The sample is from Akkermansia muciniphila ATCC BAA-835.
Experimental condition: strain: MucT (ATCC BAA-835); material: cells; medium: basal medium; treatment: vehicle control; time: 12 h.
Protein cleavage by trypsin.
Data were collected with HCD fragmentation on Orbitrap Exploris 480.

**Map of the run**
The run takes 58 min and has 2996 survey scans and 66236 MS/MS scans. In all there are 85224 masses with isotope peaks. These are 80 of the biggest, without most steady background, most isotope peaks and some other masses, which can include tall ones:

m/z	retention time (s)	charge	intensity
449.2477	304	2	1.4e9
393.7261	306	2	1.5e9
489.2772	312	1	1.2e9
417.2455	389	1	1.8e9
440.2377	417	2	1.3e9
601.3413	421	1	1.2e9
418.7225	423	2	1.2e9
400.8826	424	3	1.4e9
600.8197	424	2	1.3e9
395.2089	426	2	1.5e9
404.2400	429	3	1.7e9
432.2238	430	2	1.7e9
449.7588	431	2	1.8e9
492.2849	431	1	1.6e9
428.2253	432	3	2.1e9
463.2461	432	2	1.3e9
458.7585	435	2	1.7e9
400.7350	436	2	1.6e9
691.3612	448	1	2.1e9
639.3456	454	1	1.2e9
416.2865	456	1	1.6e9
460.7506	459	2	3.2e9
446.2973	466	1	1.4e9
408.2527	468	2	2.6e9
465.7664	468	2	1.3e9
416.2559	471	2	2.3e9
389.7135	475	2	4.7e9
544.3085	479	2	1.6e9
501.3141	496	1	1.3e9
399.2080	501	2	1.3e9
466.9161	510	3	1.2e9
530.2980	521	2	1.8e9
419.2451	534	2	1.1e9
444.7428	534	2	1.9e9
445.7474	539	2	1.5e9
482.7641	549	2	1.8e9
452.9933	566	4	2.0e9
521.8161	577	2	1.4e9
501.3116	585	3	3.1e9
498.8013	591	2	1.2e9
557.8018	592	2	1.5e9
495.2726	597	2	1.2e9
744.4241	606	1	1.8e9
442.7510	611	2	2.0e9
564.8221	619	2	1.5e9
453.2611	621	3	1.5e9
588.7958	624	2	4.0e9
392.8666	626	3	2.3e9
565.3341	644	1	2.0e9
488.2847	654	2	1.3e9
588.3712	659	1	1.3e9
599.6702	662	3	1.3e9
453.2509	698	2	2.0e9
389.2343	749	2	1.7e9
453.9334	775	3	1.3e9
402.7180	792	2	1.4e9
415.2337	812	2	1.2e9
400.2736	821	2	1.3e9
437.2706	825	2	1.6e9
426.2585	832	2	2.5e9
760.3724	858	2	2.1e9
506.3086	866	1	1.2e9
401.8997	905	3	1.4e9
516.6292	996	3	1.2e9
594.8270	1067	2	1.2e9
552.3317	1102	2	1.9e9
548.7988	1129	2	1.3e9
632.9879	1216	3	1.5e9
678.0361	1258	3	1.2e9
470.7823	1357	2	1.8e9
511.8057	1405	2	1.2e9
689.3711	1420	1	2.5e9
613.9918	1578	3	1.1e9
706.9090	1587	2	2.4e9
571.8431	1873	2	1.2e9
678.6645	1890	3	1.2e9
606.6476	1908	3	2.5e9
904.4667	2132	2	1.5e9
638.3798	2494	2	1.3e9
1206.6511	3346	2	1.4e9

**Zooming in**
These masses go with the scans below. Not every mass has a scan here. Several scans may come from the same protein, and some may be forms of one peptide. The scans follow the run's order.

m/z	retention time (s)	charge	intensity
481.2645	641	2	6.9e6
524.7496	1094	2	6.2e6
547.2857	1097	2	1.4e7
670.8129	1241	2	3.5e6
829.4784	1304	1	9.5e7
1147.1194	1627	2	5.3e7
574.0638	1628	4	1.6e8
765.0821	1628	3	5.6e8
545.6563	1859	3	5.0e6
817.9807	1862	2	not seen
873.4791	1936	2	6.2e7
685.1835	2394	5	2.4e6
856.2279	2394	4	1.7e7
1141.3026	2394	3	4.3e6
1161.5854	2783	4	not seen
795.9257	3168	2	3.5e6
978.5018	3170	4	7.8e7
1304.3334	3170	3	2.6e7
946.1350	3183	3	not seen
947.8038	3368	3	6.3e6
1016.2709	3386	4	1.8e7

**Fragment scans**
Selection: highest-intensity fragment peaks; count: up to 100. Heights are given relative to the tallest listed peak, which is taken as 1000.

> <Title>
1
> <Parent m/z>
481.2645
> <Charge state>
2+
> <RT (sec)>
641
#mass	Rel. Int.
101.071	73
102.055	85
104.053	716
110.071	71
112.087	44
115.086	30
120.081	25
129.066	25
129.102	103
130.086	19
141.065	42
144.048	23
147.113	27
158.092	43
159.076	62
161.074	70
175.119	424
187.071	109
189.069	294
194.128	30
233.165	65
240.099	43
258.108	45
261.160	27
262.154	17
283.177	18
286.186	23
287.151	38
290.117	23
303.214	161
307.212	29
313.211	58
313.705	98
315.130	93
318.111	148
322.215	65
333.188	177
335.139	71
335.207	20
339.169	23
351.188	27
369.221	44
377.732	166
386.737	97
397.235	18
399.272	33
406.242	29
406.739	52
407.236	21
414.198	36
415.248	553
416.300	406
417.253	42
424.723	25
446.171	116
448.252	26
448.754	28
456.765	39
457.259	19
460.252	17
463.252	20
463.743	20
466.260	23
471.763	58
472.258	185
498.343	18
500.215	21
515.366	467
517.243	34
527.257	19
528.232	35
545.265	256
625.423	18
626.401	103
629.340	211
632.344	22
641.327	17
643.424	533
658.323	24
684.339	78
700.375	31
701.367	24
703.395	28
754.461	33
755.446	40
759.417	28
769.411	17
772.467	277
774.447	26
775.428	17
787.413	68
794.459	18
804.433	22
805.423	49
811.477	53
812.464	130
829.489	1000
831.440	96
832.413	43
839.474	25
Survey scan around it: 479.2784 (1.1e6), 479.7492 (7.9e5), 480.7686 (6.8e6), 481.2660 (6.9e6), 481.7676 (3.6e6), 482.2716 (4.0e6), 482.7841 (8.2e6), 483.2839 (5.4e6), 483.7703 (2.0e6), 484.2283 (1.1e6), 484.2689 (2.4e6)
Ions assigned:
175.119	y_1
262.154	y_2
333.188	y_3
545.265	y_5
701.367	y_6
351.188	y_6^2
424.723	y_7^2
261.160	b_2
417.253	b_3
629.340	b_5
700.375	b_6
787.413	b_7
158.092	y_1-17
527.257	y_5-18
528.232	y_5-17
684.339	y_6-17
769.411	b_7-18
233.165	a_2
759.417	a_7
472.258	parent-18^2
112.087	R-17 immonium
120.081	F immonium
First choice: IFRPDASR - firm
From: Carbon starvation protein CstA (Amuc_0951, B2UQP8)

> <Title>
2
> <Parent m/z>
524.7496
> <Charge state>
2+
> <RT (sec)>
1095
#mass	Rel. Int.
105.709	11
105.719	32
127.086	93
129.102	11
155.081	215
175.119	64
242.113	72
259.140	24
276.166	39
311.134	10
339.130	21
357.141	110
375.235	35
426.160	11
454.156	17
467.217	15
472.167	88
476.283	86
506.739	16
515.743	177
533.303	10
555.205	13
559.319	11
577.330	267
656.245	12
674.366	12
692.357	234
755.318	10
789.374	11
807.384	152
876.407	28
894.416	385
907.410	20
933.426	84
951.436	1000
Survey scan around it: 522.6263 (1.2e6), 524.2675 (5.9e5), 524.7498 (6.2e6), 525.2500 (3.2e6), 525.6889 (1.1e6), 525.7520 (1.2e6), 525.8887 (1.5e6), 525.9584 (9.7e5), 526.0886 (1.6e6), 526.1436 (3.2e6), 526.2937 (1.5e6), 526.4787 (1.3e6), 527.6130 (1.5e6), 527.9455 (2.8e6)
Ions assigned:
175.119	y_1
276.166	y_2
375.235	y_3
476.283	y_4
577.330	y_5
692.357	y_6
807.384	y_7
894.416	y_8
951.436	y_9
155.081	b_2
242.113	b_3
357.141	b_4
472.167	b_5
259.140	y_2-17
559.319	y_5-18
789.374	y_7-18
876.407	y_8-18
933.426	y_9-18
467.217	y_9-18^2
339.130	b_4-18
454.156	b_5-18
555.205	b_6-18
656.245	b_7-18
755.318	b_8-18
127.086	a_2
515.743	parent-18^2
First choice: PGSDDTTVTR - firm
From: Glucosamine-6-phosphate deaminase (nagB, B2UN29)

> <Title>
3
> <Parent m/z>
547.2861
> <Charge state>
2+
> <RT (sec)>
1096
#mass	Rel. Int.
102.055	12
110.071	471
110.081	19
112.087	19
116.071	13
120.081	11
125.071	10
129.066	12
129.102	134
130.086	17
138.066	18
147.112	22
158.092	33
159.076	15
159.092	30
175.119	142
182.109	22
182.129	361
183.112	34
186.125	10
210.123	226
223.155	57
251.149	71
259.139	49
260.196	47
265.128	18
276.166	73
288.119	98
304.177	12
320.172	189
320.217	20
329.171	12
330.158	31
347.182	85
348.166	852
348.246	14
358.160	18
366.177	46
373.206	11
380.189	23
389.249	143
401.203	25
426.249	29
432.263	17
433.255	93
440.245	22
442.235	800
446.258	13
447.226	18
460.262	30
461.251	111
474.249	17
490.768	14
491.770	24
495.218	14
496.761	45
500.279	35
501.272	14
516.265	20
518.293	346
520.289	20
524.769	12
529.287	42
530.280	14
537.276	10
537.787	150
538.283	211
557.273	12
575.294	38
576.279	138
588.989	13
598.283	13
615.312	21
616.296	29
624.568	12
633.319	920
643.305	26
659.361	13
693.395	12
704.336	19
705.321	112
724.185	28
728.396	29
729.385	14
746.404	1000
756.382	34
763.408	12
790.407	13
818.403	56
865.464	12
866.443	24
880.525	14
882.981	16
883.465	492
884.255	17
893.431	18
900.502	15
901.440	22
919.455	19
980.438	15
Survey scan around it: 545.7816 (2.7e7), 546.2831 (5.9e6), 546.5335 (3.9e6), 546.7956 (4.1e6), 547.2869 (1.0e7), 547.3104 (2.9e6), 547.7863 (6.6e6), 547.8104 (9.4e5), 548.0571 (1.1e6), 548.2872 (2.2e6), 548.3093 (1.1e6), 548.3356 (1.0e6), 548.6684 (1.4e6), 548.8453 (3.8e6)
Ions assigned:
175.119	y_1
276.166	y_2
389.249	y_3
518.293	y_4
633.319	y_5
746.404	y_6
883.465	y_7
442.235	y_7^2
491.770	y_8^2
348.166	b_3
461.251	b_4
576.279	b_5
705.321	b_6
818.403	b_7
919.455	b_8
158.092	y_1-17
259.139	y_2-17
500.279	y_4-18
615.312	y_5-18
616.296	y_5-17
728.396	y_6-18
729.385	y_6-17
866.443	y_7-17
330.158	b_3-18
901.440	b_8-18
183.112	a_2
320.172	a_3
433.255	a_4
790.407	a_7
538.283	parent-18^2
223.155	internal-HL-28
251.149	internal-HL
358.160	internal-LDE
366.177	internal-HLD
495.218	internal-HLDE
102.055	E immonium
110.071	H immonium
112.087	R-17 immonium
First choice: [Gln->pyro-Glu]-QVHLDELTR - firm
From: Glucosamine-6-phosphate deaminase (nagB, B2UN29)

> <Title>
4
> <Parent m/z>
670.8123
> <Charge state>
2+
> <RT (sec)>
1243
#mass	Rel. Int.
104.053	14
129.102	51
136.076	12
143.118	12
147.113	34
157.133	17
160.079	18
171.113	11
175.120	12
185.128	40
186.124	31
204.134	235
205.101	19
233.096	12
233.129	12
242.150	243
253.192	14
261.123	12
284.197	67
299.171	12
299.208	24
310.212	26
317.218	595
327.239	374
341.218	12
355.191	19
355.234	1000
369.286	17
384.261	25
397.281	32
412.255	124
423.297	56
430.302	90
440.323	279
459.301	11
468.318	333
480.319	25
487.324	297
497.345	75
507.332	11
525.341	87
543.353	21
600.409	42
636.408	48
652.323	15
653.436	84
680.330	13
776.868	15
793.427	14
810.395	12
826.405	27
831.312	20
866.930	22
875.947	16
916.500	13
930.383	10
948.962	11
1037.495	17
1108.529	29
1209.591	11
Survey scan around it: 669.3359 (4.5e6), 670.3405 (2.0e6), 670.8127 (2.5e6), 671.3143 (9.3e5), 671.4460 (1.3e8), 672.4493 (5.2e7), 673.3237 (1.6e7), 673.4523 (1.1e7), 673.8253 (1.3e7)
Ions assigned:
147.113	y_1
204.134	y_2
680.330	y_6
793.427	y_7
1037.495	y_9
1108.529	y_10
1209.591	y_11
233.096	b_2
129.102	y_1-18
186.124	y_2-18
205.101	a_2
104.053	M immonium
136.076	Y immonium
First choice: MTADEIQNAYGK - good
From: Uncharacterized protein (Amuc_0115, B2ULR6)

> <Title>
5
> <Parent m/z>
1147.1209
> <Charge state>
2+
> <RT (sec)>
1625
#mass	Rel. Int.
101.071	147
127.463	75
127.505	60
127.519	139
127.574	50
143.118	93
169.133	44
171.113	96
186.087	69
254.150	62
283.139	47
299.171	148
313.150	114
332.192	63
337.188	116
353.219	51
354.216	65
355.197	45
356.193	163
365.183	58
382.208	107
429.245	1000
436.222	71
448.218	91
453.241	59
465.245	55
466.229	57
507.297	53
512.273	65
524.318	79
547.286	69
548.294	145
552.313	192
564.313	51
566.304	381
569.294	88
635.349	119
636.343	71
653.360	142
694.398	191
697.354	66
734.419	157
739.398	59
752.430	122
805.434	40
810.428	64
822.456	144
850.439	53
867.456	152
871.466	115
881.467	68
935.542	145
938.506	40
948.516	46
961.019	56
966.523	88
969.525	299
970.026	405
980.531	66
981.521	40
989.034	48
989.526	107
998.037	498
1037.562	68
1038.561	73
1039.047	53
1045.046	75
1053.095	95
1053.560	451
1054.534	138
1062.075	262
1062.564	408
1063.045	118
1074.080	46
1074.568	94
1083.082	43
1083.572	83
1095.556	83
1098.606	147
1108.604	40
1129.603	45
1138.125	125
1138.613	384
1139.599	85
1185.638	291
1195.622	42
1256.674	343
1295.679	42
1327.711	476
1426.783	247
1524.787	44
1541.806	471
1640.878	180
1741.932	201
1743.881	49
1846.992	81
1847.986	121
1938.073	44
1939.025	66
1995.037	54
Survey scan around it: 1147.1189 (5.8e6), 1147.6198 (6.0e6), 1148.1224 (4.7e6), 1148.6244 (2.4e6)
Ions assigned:
332.192	y_3
429.245	y_4
566.304	y_5
694.398	y_6
822.456	y_7
935.542	y_8
1098.606	y_9
1185.638	y_10
1256.674	y_11
1327.711	y_12
1426.783	y_13
1541.806	y_14
1640.878	y_15
1741.932	y_16
871.466	y_16^2
969.525	y_18^2
998.037	y_19^2
1062.075	y_20^2
171.113	b_2
299.171	b_3
356.193	b_4
453.241	b_5
552.313	b_6
653.360	b_7
752.430	b_8
867.456	b_9
966.523	b_10
1037.562	b_11
1108.604	b_12
1195.622	b_13
981.521	b_19^2
805.434	y_7-17
1524.787	y_14-17
961.019	y_18-17^2
989.034	y_19-18^2
989.526	y_19-17^2
1053.560	y_20-17^2
436.222	b_5-17
635.349	b_7-18
636.343	b_7-17
734.419	b_8-18
850.439	b_9-17
948.516	b_10-18
1846.992	b_18-18
143.118	a_2
524.318	a_6
1138.125	parent-18^2
1138.613	parent-17^2
186.087	internal-QG
254.150	internal-GPV
283.139	internal-QGP
355.197	internal-GPVT
382.208	internal-VQGP
512.273	internal-PVTVD
101.071	Q immonium
970.026	y_18^2 isotope
1038.561	b_11 isotope
1847.986	b_18-18 isotope
First choice: AVQGPVTVDVAASYLQKHPNAK - firm
From: Glucosamine-6-phosphate deaminase (nagB, B2UN29)

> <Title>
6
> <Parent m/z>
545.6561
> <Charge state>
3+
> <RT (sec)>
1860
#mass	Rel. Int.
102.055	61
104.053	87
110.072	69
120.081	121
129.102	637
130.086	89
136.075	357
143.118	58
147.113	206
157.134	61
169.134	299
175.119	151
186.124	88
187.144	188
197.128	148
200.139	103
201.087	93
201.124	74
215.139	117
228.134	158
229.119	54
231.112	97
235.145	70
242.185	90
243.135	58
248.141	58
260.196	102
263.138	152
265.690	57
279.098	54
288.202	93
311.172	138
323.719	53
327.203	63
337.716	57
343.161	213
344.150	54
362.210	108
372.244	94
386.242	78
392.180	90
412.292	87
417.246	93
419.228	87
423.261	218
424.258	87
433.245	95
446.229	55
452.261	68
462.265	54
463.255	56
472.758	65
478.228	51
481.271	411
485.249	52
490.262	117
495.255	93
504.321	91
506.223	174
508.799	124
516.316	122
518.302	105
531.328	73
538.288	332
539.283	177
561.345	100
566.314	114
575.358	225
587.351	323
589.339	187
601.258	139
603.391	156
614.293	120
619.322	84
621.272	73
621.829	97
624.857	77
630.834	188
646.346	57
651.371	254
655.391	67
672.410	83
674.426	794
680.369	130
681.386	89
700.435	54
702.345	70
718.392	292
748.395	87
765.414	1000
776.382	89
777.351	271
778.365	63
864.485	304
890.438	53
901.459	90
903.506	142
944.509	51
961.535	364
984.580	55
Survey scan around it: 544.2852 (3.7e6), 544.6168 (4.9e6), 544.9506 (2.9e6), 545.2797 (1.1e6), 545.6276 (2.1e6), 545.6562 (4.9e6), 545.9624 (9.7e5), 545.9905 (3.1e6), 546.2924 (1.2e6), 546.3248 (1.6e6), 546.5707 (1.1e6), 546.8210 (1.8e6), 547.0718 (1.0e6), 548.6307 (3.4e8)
Ions assigned:
147.113	y_1
260.196	y_2
423.261	y_3
538.288	y_4
651.371	y_5
765.414	y_6
864.485	y_7
961.535	y_8
481.271	y_8^2
242.185	b_2
504.321	b_4
603.391	b_5
674.426	b_6
337.716	b_6^2
386.242	b_7^2
984.580	b_9
129.102	y_1-18
130.086	y_1-17
748.395	y_6-17
944.509	y_8-17
472.758	y_8-17^2
311.172	internal-PVN
327.203	internal-VNI
343.161	internal-NID
362.210	internal-VYV
392.180	internal-IDY
424.258	internal-PVNI
433.245	internal-VYVA
506.223	internal-NIDY
539.283	internal-PVNID
702.345	internal-PVNIDY
136.075	Y immonium
First choice: LKVYVAPVNIDYIK - firm
From: DUF3313 domain-containing protein (Amuc_1105, B2UR46)

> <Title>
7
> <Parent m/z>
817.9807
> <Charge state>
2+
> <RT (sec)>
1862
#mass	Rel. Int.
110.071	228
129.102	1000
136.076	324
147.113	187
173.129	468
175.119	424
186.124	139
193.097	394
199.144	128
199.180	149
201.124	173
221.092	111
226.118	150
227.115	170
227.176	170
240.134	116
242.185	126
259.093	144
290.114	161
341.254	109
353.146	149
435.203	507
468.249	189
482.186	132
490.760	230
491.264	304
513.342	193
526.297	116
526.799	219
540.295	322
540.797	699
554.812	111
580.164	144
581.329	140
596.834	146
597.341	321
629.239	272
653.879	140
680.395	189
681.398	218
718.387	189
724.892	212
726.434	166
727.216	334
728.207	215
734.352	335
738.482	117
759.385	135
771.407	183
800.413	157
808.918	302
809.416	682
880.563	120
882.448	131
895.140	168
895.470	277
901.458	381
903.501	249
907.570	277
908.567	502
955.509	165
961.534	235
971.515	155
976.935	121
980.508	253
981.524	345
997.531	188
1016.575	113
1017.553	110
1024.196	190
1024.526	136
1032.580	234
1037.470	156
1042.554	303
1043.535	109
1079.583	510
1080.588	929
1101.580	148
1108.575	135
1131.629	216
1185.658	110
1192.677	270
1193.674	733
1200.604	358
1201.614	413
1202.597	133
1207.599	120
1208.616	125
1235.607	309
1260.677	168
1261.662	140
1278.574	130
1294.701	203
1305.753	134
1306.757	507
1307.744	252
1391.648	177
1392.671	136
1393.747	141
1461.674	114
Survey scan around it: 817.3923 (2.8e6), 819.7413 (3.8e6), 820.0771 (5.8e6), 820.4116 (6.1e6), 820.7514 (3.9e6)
The same neutral mass as scan 6, in a different charge state and at about the same time. Shared peaks include that scan's b_2, y_1 and y_8.
Ions assigned:
147.113	y_1
961.534	y_8
1032.580	y_9
1131.629	y_10
1294.701	y_11
242.185	b_2
341.254	b_3
129.102	y_1-18
136.076	Y immonium
First choice: LKVYVAPVNIDYIK - good
From: DUF3313 domain-containing protein (Amuc_1105, B2UR46)

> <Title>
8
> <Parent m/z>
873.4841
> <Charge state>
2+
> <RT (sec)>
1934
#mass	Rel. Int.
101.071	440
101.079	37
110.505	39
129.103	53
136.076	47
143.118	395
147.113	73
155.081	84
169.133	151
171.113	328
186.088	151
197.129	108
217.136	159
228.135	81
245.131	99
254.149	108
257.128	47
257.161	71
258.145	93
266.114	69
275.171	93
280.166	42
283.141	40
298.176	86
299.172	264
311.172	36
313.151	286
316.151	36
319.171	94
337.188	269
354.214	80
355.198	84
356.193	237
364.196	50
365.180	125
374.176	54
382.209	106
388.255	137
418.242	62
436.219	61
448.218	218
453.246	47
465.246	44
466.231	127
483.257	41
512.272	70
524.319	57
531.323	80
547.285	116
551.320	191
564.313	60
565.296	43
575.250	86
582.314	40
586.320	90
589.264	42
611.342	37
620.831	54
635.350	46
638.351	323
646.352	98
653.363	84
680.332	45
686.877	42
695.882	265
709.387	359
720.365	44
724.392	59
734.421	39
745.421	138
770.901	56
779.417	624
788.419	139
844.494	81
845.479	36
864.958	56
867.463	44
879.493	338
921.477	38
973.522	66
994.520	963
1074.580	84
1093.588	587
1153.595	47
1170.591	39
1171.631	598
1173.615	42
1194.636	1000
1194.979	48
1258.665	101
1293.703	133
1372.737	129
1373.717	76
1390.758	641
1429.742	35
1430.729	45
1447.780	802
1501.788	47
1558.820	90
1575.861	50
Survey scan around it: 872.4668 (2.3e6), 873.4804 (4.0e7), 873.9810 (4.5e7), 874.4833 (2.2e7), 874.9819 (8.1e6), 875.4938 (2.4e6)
Compared with scan 5, this peptide measures about 547.27 Da lighter. Shared peaks include that scan's b_2, b_3, b_4, b_5, b_7 and b_9. Shifted by that mass: scan 5's y_9 to 551.320 (y_4 here), y_10 to 638.351 (y_5 here), y_11 to 709.387 (y_6 here), y_13 to 879.493 (y_8 here), y_14 to 994.520 (y_9 here).
Ions assigned:
147.113	y_1
275.171	y_2
388.255	y_3
551.320	y_4
638.351	y_5
709.387	y_6
879.493	y_8
994.520	y_9
1093.588	y_10
1194.636	y_11
1293.703	y_12
1390.758	y_13
695.882	y_13^2
1447.780	y_14
724.392	y_14^2
788.419	y_15^2
171.113	b_2
299.172	b_3
356.193	b_4
453.246	b_5
653.363	b_7
867.463	b_9
129.103	y_1-18
257.161	y_2-18
258.145	y_2-17
1372.737	y_13-18
686.877	y_13-18^2
1558.820	y_15-17
779.417	y_15-18^2
436.219	b_5-17
635.350	b_7-18
734.421	b_8-18
143.118	a_2
864.958	parent-17^2
155.081	internal-GP
169.133	internal-PV-28
186.088	internal-QG
197.129	internal-PV
228.135	internal-VQ
254.149	internal-GPV
280.166	internal-PVT-18
283.141	internal-QGP
298.176	internal-PVT
316.151	internal-TVD
355.198	internal-GPVT
382.209	internal-VQGP
512.272	internal-PVTVD
611.342	internal-PVTVDV
101.071	Q immonium
136.076	Y immonium
First choice: AVQGPVTVDVAASYLQK - good
From: Glucosamine-6-phosphate deaminase (nagB, B2UN29)
Looks chimeric with: MLENSPTEVVDIVGSR, 2+, precursor 873.44. Ions: b_2 245.131, y_3 319.171, b_3 374.176, y_4 418.242, y_5 531.323, b_5 575.250, y_6 646.352, y_7 745.421, y_8 844.494, y_10 1074.580, y_11 1171.631, y_12 1258.665

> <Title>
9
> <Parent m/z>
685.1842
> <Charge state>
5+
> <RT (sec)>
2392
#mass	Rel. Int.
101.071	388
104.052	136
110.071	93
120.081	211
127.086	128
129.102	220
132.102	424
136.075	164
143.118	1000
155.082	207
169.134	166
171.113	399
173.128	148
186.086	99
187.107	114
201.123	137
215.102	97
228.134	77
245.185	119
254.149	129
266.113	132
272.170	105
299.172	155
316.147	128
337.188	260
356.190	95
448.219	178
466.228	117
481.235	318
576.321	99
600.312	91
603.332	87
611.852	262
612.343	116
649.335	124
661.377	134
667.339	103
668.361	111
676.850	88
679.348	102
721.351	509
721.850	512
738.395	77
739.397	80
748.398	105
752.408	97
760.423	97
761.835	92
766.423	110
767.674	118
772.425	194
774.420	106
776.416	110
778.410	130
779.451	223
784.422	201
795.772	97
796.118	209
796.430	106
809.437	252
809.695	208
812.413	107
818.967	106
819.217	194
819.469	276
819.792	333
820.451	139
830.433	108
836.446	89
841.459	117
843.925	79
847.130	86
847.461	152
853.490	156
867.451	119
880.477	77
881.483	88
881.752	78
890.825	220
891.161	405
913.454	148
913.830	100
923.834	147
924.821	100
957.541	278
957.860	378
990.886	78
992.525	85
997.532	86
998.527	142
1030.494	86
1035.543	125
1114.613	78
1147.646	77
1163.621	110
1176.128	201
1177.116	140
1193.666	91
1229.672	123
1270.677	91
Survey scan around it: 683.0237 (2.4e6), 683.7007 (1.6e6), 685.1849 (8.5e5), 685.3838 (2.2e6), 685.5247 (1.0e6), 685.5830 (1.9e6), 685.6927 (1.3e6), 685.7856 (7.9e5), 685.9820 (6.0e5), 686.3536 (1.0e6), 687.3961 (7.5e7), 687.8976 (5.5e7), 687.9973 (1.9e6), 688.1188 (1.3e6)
Relative to scan 5, this peptide measures about 1128.66 Da heavier. The peaks in common include that scan's b_2, b_3, b_4 and b_9.
Ions assigned:
132.102	y_1
245.185	y_2
779.451	y_15^2
795.772	y_22^3
819.469	y_23^3
890.825	y_25^3
923.834	y_26^3
957.541	y_27^3
171.113	b_2
299.172	b_3
356.190	b_4
867.451	b_9
143.118	a_2
254.149	internal-GPV
316.147	internal-TVD
101.071	Q immonium
110.071	H immonium
120.081	F immonium
136.075	Y immonium
891.161	y_25^3 isotope
First choice: AVQGPVTVDVAASYLQKHPNAKFLLDKGAASLL - good
From: Glucosamine-6-phosphate deaminase (nagB, B2UN29)

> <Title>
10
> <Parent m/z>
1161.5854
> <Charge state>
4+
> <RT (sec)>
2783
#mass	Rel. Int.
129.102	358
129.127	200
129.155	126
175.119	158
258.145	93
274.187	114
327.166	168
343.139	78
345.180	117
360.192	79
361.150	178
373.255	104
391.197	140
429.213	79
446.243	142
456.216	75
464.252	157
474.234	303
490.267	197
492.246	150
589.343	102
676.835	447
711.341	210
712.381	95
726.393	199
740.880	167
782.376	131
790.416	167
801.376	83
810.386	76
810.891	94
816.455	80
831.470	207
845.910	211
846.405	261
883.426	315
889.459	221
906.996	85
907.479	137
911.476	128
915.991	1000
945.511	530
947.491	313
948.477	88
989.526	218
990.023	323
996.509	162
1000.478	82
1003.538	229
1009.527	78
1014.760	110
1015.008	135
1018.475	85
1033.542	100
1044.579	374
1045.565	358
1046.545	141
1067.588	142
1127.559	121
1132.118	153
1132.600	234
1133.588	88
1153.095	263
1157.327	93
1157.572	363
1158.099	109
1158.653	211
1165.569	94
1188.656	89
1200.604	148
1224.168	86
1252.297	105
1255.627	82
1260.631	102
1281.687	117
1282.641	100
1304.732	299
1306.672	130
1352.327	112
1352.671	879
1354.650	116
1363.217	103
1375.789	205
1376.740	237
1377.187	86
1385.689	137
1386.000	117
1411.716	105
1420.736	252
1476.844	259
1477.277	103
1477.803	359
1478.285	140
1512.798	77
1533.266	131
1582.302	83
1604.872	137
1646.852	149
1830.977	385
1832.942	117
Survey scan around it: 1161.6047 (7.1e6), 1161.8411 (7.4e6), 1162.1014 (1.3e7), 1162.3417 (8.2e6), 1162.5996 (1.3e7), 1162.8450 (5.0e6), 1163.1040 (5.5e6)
Ions assigned: -
First choice: no peptide assigned
A peptide near this m/z would explain some peaks: SGISFPEGATAFLVNGNSSLVVR, 2+, precursor 1161.61. Ions: y_1 175.119, b_3 258.145, y_2 274.187, b_4 345.180, y_3 373.255, b_5 492.246, y_8 831.470, b_9 846.405, y_9 945.511, y_10 1044.579, y_12 1304.732, y_16 1604.872, y_18 1830.977

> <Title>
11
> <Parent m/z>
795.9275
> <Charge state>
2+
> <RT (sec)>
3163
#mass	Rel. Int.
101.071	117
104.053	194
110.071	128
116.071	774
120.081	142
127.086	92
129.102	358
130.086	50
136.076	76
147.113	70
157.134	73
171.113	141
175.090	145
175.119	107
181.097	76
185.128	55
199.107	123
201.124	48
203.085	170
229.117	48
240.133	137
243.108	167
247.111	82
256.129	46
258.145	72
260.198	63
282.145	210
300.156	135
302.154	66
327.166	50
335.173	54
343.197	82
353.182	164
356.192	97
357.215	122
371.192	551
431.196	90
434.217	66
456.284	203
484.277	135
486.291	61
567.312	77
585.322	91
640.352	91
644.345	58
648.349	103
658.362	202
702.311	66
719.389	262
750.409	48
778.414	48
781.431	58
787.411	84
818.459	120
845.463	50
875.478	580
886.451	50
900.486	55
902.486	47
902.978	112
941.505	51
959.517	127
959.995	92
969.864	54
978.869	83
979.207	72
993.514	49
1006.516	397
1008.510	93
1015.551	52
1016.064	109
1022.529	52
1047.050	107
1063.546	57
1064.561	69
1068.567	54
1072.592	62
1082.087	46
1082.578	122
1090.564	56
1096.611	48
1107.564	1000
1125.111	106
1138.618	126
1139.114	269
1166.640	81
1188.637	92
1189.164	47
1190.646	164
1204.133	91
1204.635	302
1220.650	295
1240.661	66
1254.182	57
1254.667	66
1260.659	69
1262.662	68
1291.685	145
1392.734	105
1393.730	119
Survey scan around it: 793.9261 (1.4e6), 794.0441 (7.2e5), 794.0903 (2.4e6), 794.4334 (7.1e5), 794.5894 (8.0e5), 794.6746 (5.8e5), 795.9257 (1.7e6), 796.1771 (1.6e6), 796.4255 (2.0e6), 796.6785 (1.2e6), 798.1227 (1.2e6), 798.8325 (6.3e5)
Ions assigned:
175.119	y_1
434.217	y_4
648.349	y_6
719.389	y_7
818.459	y_8
875.478	y_9
1006.516	y_10
1107.564	y_11
1220.650	y_12
1291.685	y_13
1392.734	y_14
199.107	b_2
300.156	b_3
371.192	b_4
484.277	b_5
585.322	b_6
181.097	b_2-18
282.145	b_3-18
353.182	b_4-18
567.312	b_6-18
171.113	a_2
343.197	a_4
456.284	a_5
787.411	parent-17^2
302.154	internal-IMG
104.053	M immonium
1393.730	y_14 isotope
First choice: PTTAITMGVATIMGAR - good
From: Glucosamine-6-phosphate deaminase (nagB, B2UN29)

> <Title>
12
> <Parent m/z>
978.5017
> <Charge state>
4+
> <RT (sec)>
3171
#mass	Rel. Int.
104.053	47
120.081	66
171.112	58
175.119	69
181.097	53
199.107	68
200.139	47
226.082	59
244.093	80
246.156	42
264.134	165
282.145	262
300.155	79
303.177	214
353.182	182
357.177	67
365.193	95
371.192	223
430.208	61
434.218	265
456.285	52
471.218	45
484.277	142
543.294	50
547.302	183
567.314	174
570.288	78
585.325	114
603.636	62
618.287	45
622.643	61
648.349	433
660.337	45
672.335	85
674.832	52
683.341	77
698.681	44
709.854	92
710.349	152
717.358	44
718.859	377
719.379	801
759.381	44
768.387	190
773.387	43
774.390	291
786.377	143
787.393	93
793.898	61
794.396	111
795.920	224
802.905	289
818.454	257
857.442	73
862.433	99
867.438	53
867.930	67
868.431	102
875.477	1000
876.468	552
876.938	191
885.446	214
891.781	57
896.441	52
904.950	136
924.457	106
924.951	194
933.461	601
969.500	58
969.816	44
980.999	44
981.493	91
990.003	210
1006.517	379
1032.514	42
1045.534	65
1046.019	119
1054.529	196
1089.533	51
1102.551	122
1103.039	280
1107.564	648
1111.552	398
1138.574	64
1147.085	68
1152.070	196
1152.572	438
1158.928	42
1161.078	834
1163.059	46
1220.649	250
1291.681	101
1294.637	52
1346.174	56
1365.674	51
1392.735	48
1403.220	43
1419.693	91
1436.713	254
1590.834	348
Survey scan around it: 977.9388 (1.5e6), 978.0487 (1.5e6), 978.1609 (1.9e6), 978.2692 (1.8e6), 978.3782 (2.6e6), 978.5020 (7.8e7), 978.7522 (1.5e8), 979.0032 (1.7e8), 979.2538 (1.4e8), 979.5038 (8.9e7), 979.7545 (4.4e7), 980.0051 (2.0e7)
Relative to scan 11, this peptide measures about 2320.14 Da heavier. Shared peaks include scan 11's y_6, y_8, y_9, y_10, y_11, y_12, y_13 and y_14.
Ions assigned:
175.119	y_1
246.156	y_2
303.177	y_3
434.218	y_4
547.302	y_5
648.349	y_6
818.454	y_8
875.477	y_9
1006.517	y_10
1107.564	y_11
1220.649	y_12
1291.681	y_13
1392.735	y_14
1590.834	y_16
795.920	y_16^2
365.193	b_3
1294.637	b_11
1365.674	b_12
683.341	b_12^2
1436.713	b_13
718.859	b_13^2
802.905	b_15^2
904.950	b_17^2
603.636	b_17^3
933.461	b_18^2
622.643	b_18^3
990.003	b_19^2
660.337	b_19^3
1054.529	b_20^2
1111.552	b_21^2
1161.078	b_22^2
774.390	b_22^3
1346.174	b_26^2
674.832	b_12-17^2
1419.693	b_13-17
709.854	b_13-18^2
710.349	b_13-17^2
793.898	b_15-18^2
794.396	b_15-17^2
867.438	b_16-18^2
867.930	b_16-17^2
896.441	b_17-17^2
924.457	b_18-18^2
924.951	b_18-17^2
980.999	b_19-18^2
981.493	b_19-17^2
1046.019	b_20-17^2
1103.039	b_21-17^2
1152.070	b_22-18^2
1152.572	b_22-17^2
200.139	a_2
171.112	internal-GI
181.097	internal-PT-18
199.107	internal-PT
226.082	internal-EN-18
244.093	internal-EN
282.145	internal-GIE-18
300.155	internal-GIE
357.177	internal-IEN
371.192	internal-PTTA
430.208	internal-PAFGG
484.277	internal-PTTAI
543.294	internal-PAFGGI
585.325	internal-PTTAIT
104.053	M immonium
120.081	F immonium
868.431	b_16-17^2 isotope
First choice: QVHLDELTRSDAAPAFGGIENVPTTAITMGVATIMGAR - firm
From: Glucosamine-6-phosphate deaminase (nagB, B2UN29)

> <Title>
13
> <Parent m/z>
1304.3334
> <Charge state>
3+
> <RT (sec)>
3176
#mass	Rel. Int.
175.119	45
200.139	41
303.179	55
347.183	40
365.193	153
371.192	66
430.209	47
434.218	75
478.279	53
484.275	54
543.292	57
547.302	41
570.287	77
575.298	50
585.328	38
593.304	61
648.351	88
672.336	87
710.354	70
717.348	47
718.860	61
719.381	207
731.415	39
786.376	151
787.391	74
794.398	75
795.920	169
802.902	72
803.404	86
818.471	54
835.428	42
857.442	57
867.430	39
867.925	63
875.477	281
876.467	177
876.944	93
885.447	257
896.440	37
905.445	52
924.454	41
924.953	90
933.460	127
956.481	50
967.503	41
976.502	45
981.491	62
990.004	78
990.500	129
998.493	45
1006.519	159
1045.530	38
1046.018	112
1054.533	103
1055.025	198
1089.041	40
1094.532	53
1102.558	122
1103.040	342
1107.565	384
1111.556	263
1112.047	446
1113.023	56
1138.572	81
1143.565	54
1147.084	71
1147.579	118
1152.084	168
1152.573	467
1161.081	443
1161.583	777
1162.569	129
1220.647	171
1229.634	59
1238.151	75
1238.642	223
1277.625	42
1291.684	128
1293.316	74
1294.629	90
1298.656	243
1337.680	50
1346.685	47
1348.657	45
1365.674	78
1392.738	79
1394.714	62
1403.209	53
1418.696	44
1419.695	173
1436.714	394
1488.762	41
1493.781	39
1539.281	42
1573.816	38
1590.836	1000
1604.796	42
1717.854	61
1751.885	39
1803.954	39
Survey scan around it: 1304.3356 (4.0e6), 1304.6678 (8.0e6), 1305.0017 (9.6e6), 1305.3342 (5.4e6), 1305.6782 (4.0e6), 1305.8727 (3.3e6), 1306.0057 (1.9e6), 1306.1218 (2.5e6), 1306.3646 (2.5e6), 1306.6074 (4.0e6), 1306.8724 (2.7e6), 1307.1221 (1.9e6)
The same neutral mass as scan 12, at another charge and at about the same time. Shared peaks include that scan's y_9, y_10, y_11, y_12, y_13, y_14, y_16 and y_16^2.
Ions assigned:
175.119	y_1
303.179	y_3
434.218	y_4
547.302	y_5
648.351	y_6
719.381	y_7
875.477	y_9
1006.519	y_10
1107.565	y_11
1220.647	y_12
1291.684	y_13
1392.738	y_14
1493.781	y_15
1590.836	y_16
795.920	y_16^2
1803.954	y_18
1238.151	y_25^2
365.193	b_3
478.279	b_4
593.304	b_5
835.428	b_7
1294.629	b_11
1365.674	b_12
1436.714	b_13
718.860	b_13^2
1604.796	b_15
802.902	b_15^2
1751.885	b_16
933.460	b_18^2
990.004	b_19^2
1054.533	b_20^2
1111.556	b_21^2
1161.081	b_22^2
1573.816	y_16-17
1229.634	y_25-17^2
347.183	b_3-18
575.298	b_5-18
1277.625	b_11-17
1348.657	b_12-17
1418.696	b_13-18
1419.695	b_13-17
710.354	b_13-17^2
794.398	b_15-17^2
867.430	b_16-18^2
867.925	b_16-17^2
896.440	b_17-17^2
924.454	b_18-18^2
924.953	b_18-17^2
981.491	b_19-17^2
1045.530	b_20-18^2
1046.018	b_20-17^2
1103.040	b_21-17^2
1152.084	b_22-18^2
1152.573	b_22-17^2
200.139	a_2
1337.680	a_12
1298.656	parent-17^3
371.192	internal-PTTA
430.209	internal-PAFGG
484.275	internal-PTTAI
543.292	internal-PAFGGI
585.328	internal-PTTAIT
803.404	b_15^2 isotope
990.500	b_19^2 isotope
1055.025	b_20^2 isotope
1161.583	b_22^2 isotope
First choice: QVHLDELTRSDAAPAFGGIENVPTTAITMGVATIMGAR - firm
From: Glucosamine-6-phosphate deaminase (nagB, B2UN29)

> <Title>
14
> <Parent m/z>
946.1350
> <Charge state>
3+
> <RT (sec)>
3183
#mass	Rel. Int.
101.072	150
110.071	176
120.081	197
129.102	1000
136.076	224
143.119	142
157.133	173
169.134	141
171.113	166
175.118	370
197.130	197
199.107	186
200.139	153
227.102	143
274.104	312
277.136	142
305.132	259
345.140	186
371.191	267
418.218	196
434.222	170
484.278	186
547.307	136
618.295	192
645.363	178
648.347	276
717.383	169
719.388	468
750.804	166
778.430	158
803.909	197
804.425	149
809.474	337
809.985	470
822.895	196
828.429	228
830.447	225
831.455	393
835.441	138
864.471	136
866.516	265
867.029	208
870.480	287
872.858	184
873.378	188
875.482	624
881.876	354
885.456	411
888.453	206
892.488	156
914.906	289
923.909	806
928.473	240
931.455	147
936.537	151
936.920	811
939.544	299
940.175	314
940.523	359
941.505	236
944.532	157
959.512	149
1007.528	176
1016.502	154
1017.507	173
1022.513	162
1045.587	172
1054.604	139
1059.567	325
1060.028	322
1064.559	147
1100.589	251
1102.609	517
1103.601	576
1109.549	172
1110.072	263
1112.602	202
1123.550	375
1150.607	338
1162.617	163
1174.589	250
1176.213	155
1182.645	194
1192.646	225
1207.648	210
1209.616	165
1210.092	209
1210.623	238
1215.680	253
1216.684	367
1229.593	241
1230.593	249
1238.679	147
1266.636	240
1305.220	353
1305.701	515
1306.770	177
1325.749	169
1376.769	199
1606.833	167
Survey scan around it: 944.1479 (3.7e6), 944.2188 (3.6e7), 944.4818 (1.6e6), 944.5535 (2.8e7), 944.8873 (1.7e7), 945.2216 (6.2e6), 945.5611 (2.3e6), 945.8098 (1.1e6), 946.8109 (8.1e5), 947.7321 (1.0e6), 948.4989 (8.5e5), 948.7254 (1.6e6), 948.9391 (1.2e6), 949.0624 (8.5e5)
Relative to scan 12, the neutral mass is about 1074.59 Da lighter. Shared peaks include scan 12's y_1, y_4, y_5, y_6 and y_9.
Ions assigned:
175.118	y_1
434.222	y_4
547.307	y_5
648.347	y_6
719.388	y_7
875.482	y_9
1022.513	y_10
1123.550	y_11
1606.833	y_16
803.909	y_16^2
274.104	b_3
345.140	b_4
1059.567	y_11-64
120.081	F immonium
First choice: SDAAPAFGGIEN[Deamidated]VPTTAITM[Oxidation]GVATIMGAR - tentative / SDAAPAFGGIENVPTTAITM[Oxidation]GVATIMGAR at M+1 - speculative
From: Glucosamine-6-phosphate deaminase (nagB, B2UN29)

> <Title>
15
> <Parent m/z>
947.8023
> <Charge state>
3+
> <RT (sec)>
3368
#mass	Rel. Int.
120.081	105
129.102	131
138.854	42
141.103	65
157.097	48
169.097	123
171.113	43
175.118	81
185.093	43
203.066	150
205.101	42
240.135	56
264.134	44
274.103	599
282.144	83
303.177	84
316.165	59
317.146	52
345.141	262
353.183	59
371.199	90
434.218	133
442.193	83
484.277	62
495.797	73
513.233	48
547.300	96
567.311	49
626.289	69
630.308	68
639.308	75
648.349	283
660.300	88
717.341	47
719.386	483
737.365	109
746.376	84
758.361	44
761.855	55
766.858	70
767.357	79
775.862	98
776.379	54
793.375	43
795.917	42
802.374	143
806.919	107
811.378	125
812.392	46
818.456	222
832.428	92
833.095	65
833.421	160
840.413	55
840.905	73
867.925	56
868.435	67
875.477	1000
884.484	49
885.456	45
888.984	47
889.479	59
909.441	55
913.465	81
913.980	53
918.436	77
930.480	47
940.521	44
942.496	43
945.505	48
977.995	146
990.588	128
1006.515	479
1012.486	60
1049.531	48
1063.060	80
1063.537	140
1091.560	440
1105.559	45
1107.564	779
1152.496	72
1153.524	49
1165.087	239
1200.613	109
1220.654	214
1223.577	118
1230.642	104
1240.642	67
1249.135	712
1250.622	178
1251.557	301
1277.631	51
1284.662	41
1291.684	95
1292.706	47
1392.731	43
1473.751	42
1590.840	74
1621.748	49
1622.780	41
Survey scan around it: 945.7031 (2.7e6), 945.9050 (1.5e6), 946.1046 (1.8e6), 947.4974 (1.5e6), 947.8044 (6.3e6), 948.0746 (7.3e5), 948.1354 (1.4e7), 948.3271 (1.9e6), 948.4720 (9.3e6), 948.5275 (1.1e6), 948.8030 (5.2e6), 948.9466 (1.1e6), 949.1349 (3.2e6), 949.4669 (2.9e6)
Against scan 12, the neutral mass is about 1069.59 Da lighter. The peaks in common include that scan's y_9, y_10, y_11, y_12, y_13, y_14, y_16 and y_16^2.
Ions assigned:
175.118	y_1
303.177	y_3
434.218	y_4
547.300	y_5
648.349	y_6
719.386	y_7
818.456	y_8
875.477	y_9
1006.515	y_10
1107.564	y_11
1220.654	y_12
1291.684	y_13
1392.731	y_14
1590.840	y_16
795.917	y_16^2
977.995	y_19^2
1091.560	y_22^2
1165.087	y_23^2
1200.613	y_24^2
1249.135	y_25^2
1284.662	y_26^2
203.066	b_2
274.103	b_3
345.141	b_4
442.193	b_5
513.233	b_6
660.300	b_7
1152.496	b_12
1251.557	b_13
1621.748	b_17
316.165	y_6-17^2
317.146	a_4
129.102	internal-GV-28
141.103	internal-AP-28
157.097	internal-GV
169.097	internal-AP
171.113	internal-GI
240.135	internal-AAP
484.277	internal-PTTAI
120.081	F immonium
First choice: SDAAPAFGGIENVPTTAITMGVATIMGAR and a sodium ion in place of a proton (+21.982 Da), position not fixed by the fragments - good
From: Glucosamine-6-phosphate deaminase (nagB, B2UN29)

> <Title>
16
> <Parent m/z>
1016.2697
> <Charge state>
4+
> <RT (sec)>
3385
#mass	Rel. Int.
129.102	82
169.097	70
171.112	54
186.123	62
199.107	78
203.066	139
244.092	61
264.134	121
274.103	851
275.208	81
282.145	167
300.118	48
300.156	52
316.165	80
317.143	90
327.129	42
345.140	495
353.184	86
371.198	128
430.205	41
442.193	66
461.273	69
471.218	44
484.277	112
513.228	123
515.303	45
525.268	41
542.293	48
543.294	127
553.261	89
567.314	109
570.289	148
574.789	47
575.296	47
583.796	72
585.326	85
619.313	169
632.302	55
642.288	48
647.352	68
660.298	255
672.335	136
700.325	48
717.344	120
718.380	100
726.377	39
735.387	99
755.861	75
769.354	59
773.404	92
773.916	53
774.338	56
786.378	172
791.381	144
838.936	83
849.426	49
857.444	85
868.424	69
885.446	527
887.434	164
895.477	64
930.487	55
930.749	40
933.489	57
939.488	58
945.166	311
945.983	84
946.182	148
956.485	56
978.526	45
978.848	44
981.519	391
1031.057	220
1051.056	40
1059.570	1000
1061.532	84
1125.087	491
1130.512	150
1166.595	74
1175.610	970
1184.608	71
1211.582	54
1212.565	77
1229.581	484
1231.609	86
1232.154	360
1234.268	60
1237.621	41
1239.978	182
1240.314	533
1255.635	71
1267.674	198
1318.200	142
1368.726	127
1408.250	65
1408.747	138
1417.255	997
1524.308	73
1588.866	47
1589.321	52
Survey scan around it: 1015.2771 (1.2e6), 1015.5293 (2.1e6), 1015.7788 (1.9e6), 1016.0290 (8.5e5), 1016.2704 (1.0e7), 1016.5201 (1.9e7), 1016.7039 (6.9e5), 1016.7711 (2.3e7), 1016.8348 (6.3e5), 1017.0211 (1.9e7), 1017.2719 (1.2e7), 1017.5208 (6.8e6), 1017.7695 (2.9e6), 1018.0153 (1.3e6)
Relative to scan 15, the neutral mass is about 1220.66 Da heavier. Recurring here: that scan's b_2, b_3, b_4, b_5, b_6 and b_7.
Ions assigned:
275.208	y_2
461.273	y_4
647.352	y_5
718.380	y_6
849.426	y_7
773.404	y_14^2
838.936	y_15^2
895.477	y_16^2
981.519	y_18^2
1031.057	y_19^2
1059.570	y_20^2
1125.087	y_21^2
1175.610	y_22^2
1232.154	y_23^2
1267.674	y_24^2
1318.200	y_25^2
1368.726	y_26^2
1417.255	y_27^2
945.166	y_27^3
1239.978	y_36^3
203.066	b_2
274.103	b_3
345.140	b_4
442.193	b_5
513.228	b_6
660.298	b_7
774.338	b_9
887.434	b_10
1130.512	b_12
1229.581	b_13
129.102	y_1-18
1051.056	y_20-17^2
1166.595	y_22-18^2
1408.250	y_27-18^2
1408.747	y_27-17^2
327.129	b_4-18
642.288	b_7-18
1211.582	b_13-18
1212.565	b_13-17
632.302	a_7
169.097	internal-AP
171.112	internal-GI
199.107	internal-PT
244.092	internal-EN
282.145	internal-GIE-18
300.156	internal-GIE
316.165	internal-PAF
430.205	internal-PAFGG
484.277	internal-PTTAI
543.294	internal-PAFGGI
585.326	internal-PTTAIT
1240.314	y_36^3 isotope
First choice: SDAAPAFGGIENVPTTAITMGVATIMGAREVALMAWGEKK - firm
From: Glucosamine-6-phosphate deaminase (nagB, B2UN29)

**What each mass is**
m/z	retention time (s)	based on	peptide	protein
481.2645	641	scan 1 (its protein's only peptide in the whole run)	IFRPDASR	Carbon starvation protein CstA (B2UQP8) (rests on one peptide)
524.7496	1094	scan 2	PGSDDTTVTR	nagB
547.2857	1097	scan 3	[Gln->pyro-Glu]-QVHLDELTR	nagB
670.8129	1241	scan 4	MTADEIQNAYGK	Uncharacterized protein (B2ULR6)
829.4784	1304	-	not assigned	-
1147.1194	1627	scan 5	AVQGPVTVDVAASYLQKHPNAK	nagB
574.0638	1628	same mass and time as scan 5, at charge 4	AVQGPVTVDVAASYLQKHPNAK	nagB
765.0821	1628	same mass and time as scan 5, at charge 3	AVQGPVTVDVAASYLQKHPNAK	nagB
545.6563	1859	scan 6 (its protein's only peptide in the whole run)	LKVYVAPVNIDYIK	DUF3313 domain-containing protein (B2UR46) (rests on one peptide)
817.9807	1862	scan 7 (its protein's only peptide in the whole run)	LKVYVAPVNIDYIK	DUF3313 domain-containing protein (B2UR46) (rests on one peptide)
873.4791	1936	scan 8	AVQGPVTVDVAASYLQK	nagB
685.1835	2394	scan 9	AVQGPVTVDVAASYLQKHPNAKFLLDKGAASLL	nagB
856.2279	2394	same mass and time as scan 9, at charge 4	AVQGPVTVDVAASYLQKHPNAKFLLDKGAASLL	nagB
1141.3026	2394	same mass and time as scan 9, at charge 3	AVQGPVTVDVAASYLQKHPNAKFLLDKGAASLL	nagB
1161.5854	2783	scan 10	not assigned	-
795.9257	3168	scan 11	PTTAITMGVATIMGAR	nagB
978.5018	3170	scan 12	QVHLDELTRSDAAPAFGGIENVPTTAITMGVATIMGAR	nagB
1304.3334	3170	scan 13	QVHLDELTRSDAAPAFGGIENVPTTAITMGVATIMGAR	nagB
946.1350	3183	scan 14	SDAAPAFGGIEN[Deamidated]VPTTAITM[Oxidation]GVATIMGAR (uncertain)	nagB
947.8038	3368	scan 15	SDAAPAFGGIENVPTTAITMGVATIMGAR plus a sodium ion in place of a proton (+21.982 Da), site not determined	nagB
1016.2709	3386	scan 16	SDAAPAFGGIENVPTTAITMGVATIMGAREVALMAWGEKK	nagB

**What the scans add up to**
- Scans 2, 3, 5, 8, 9, 11, 12, 13, 14, 15 and 16: 9 peptides of Glucosamine-6-phosphate deaminase (nagB, B2UN29). These scans cover residues 206-264 and 271-303 of its 303 residues.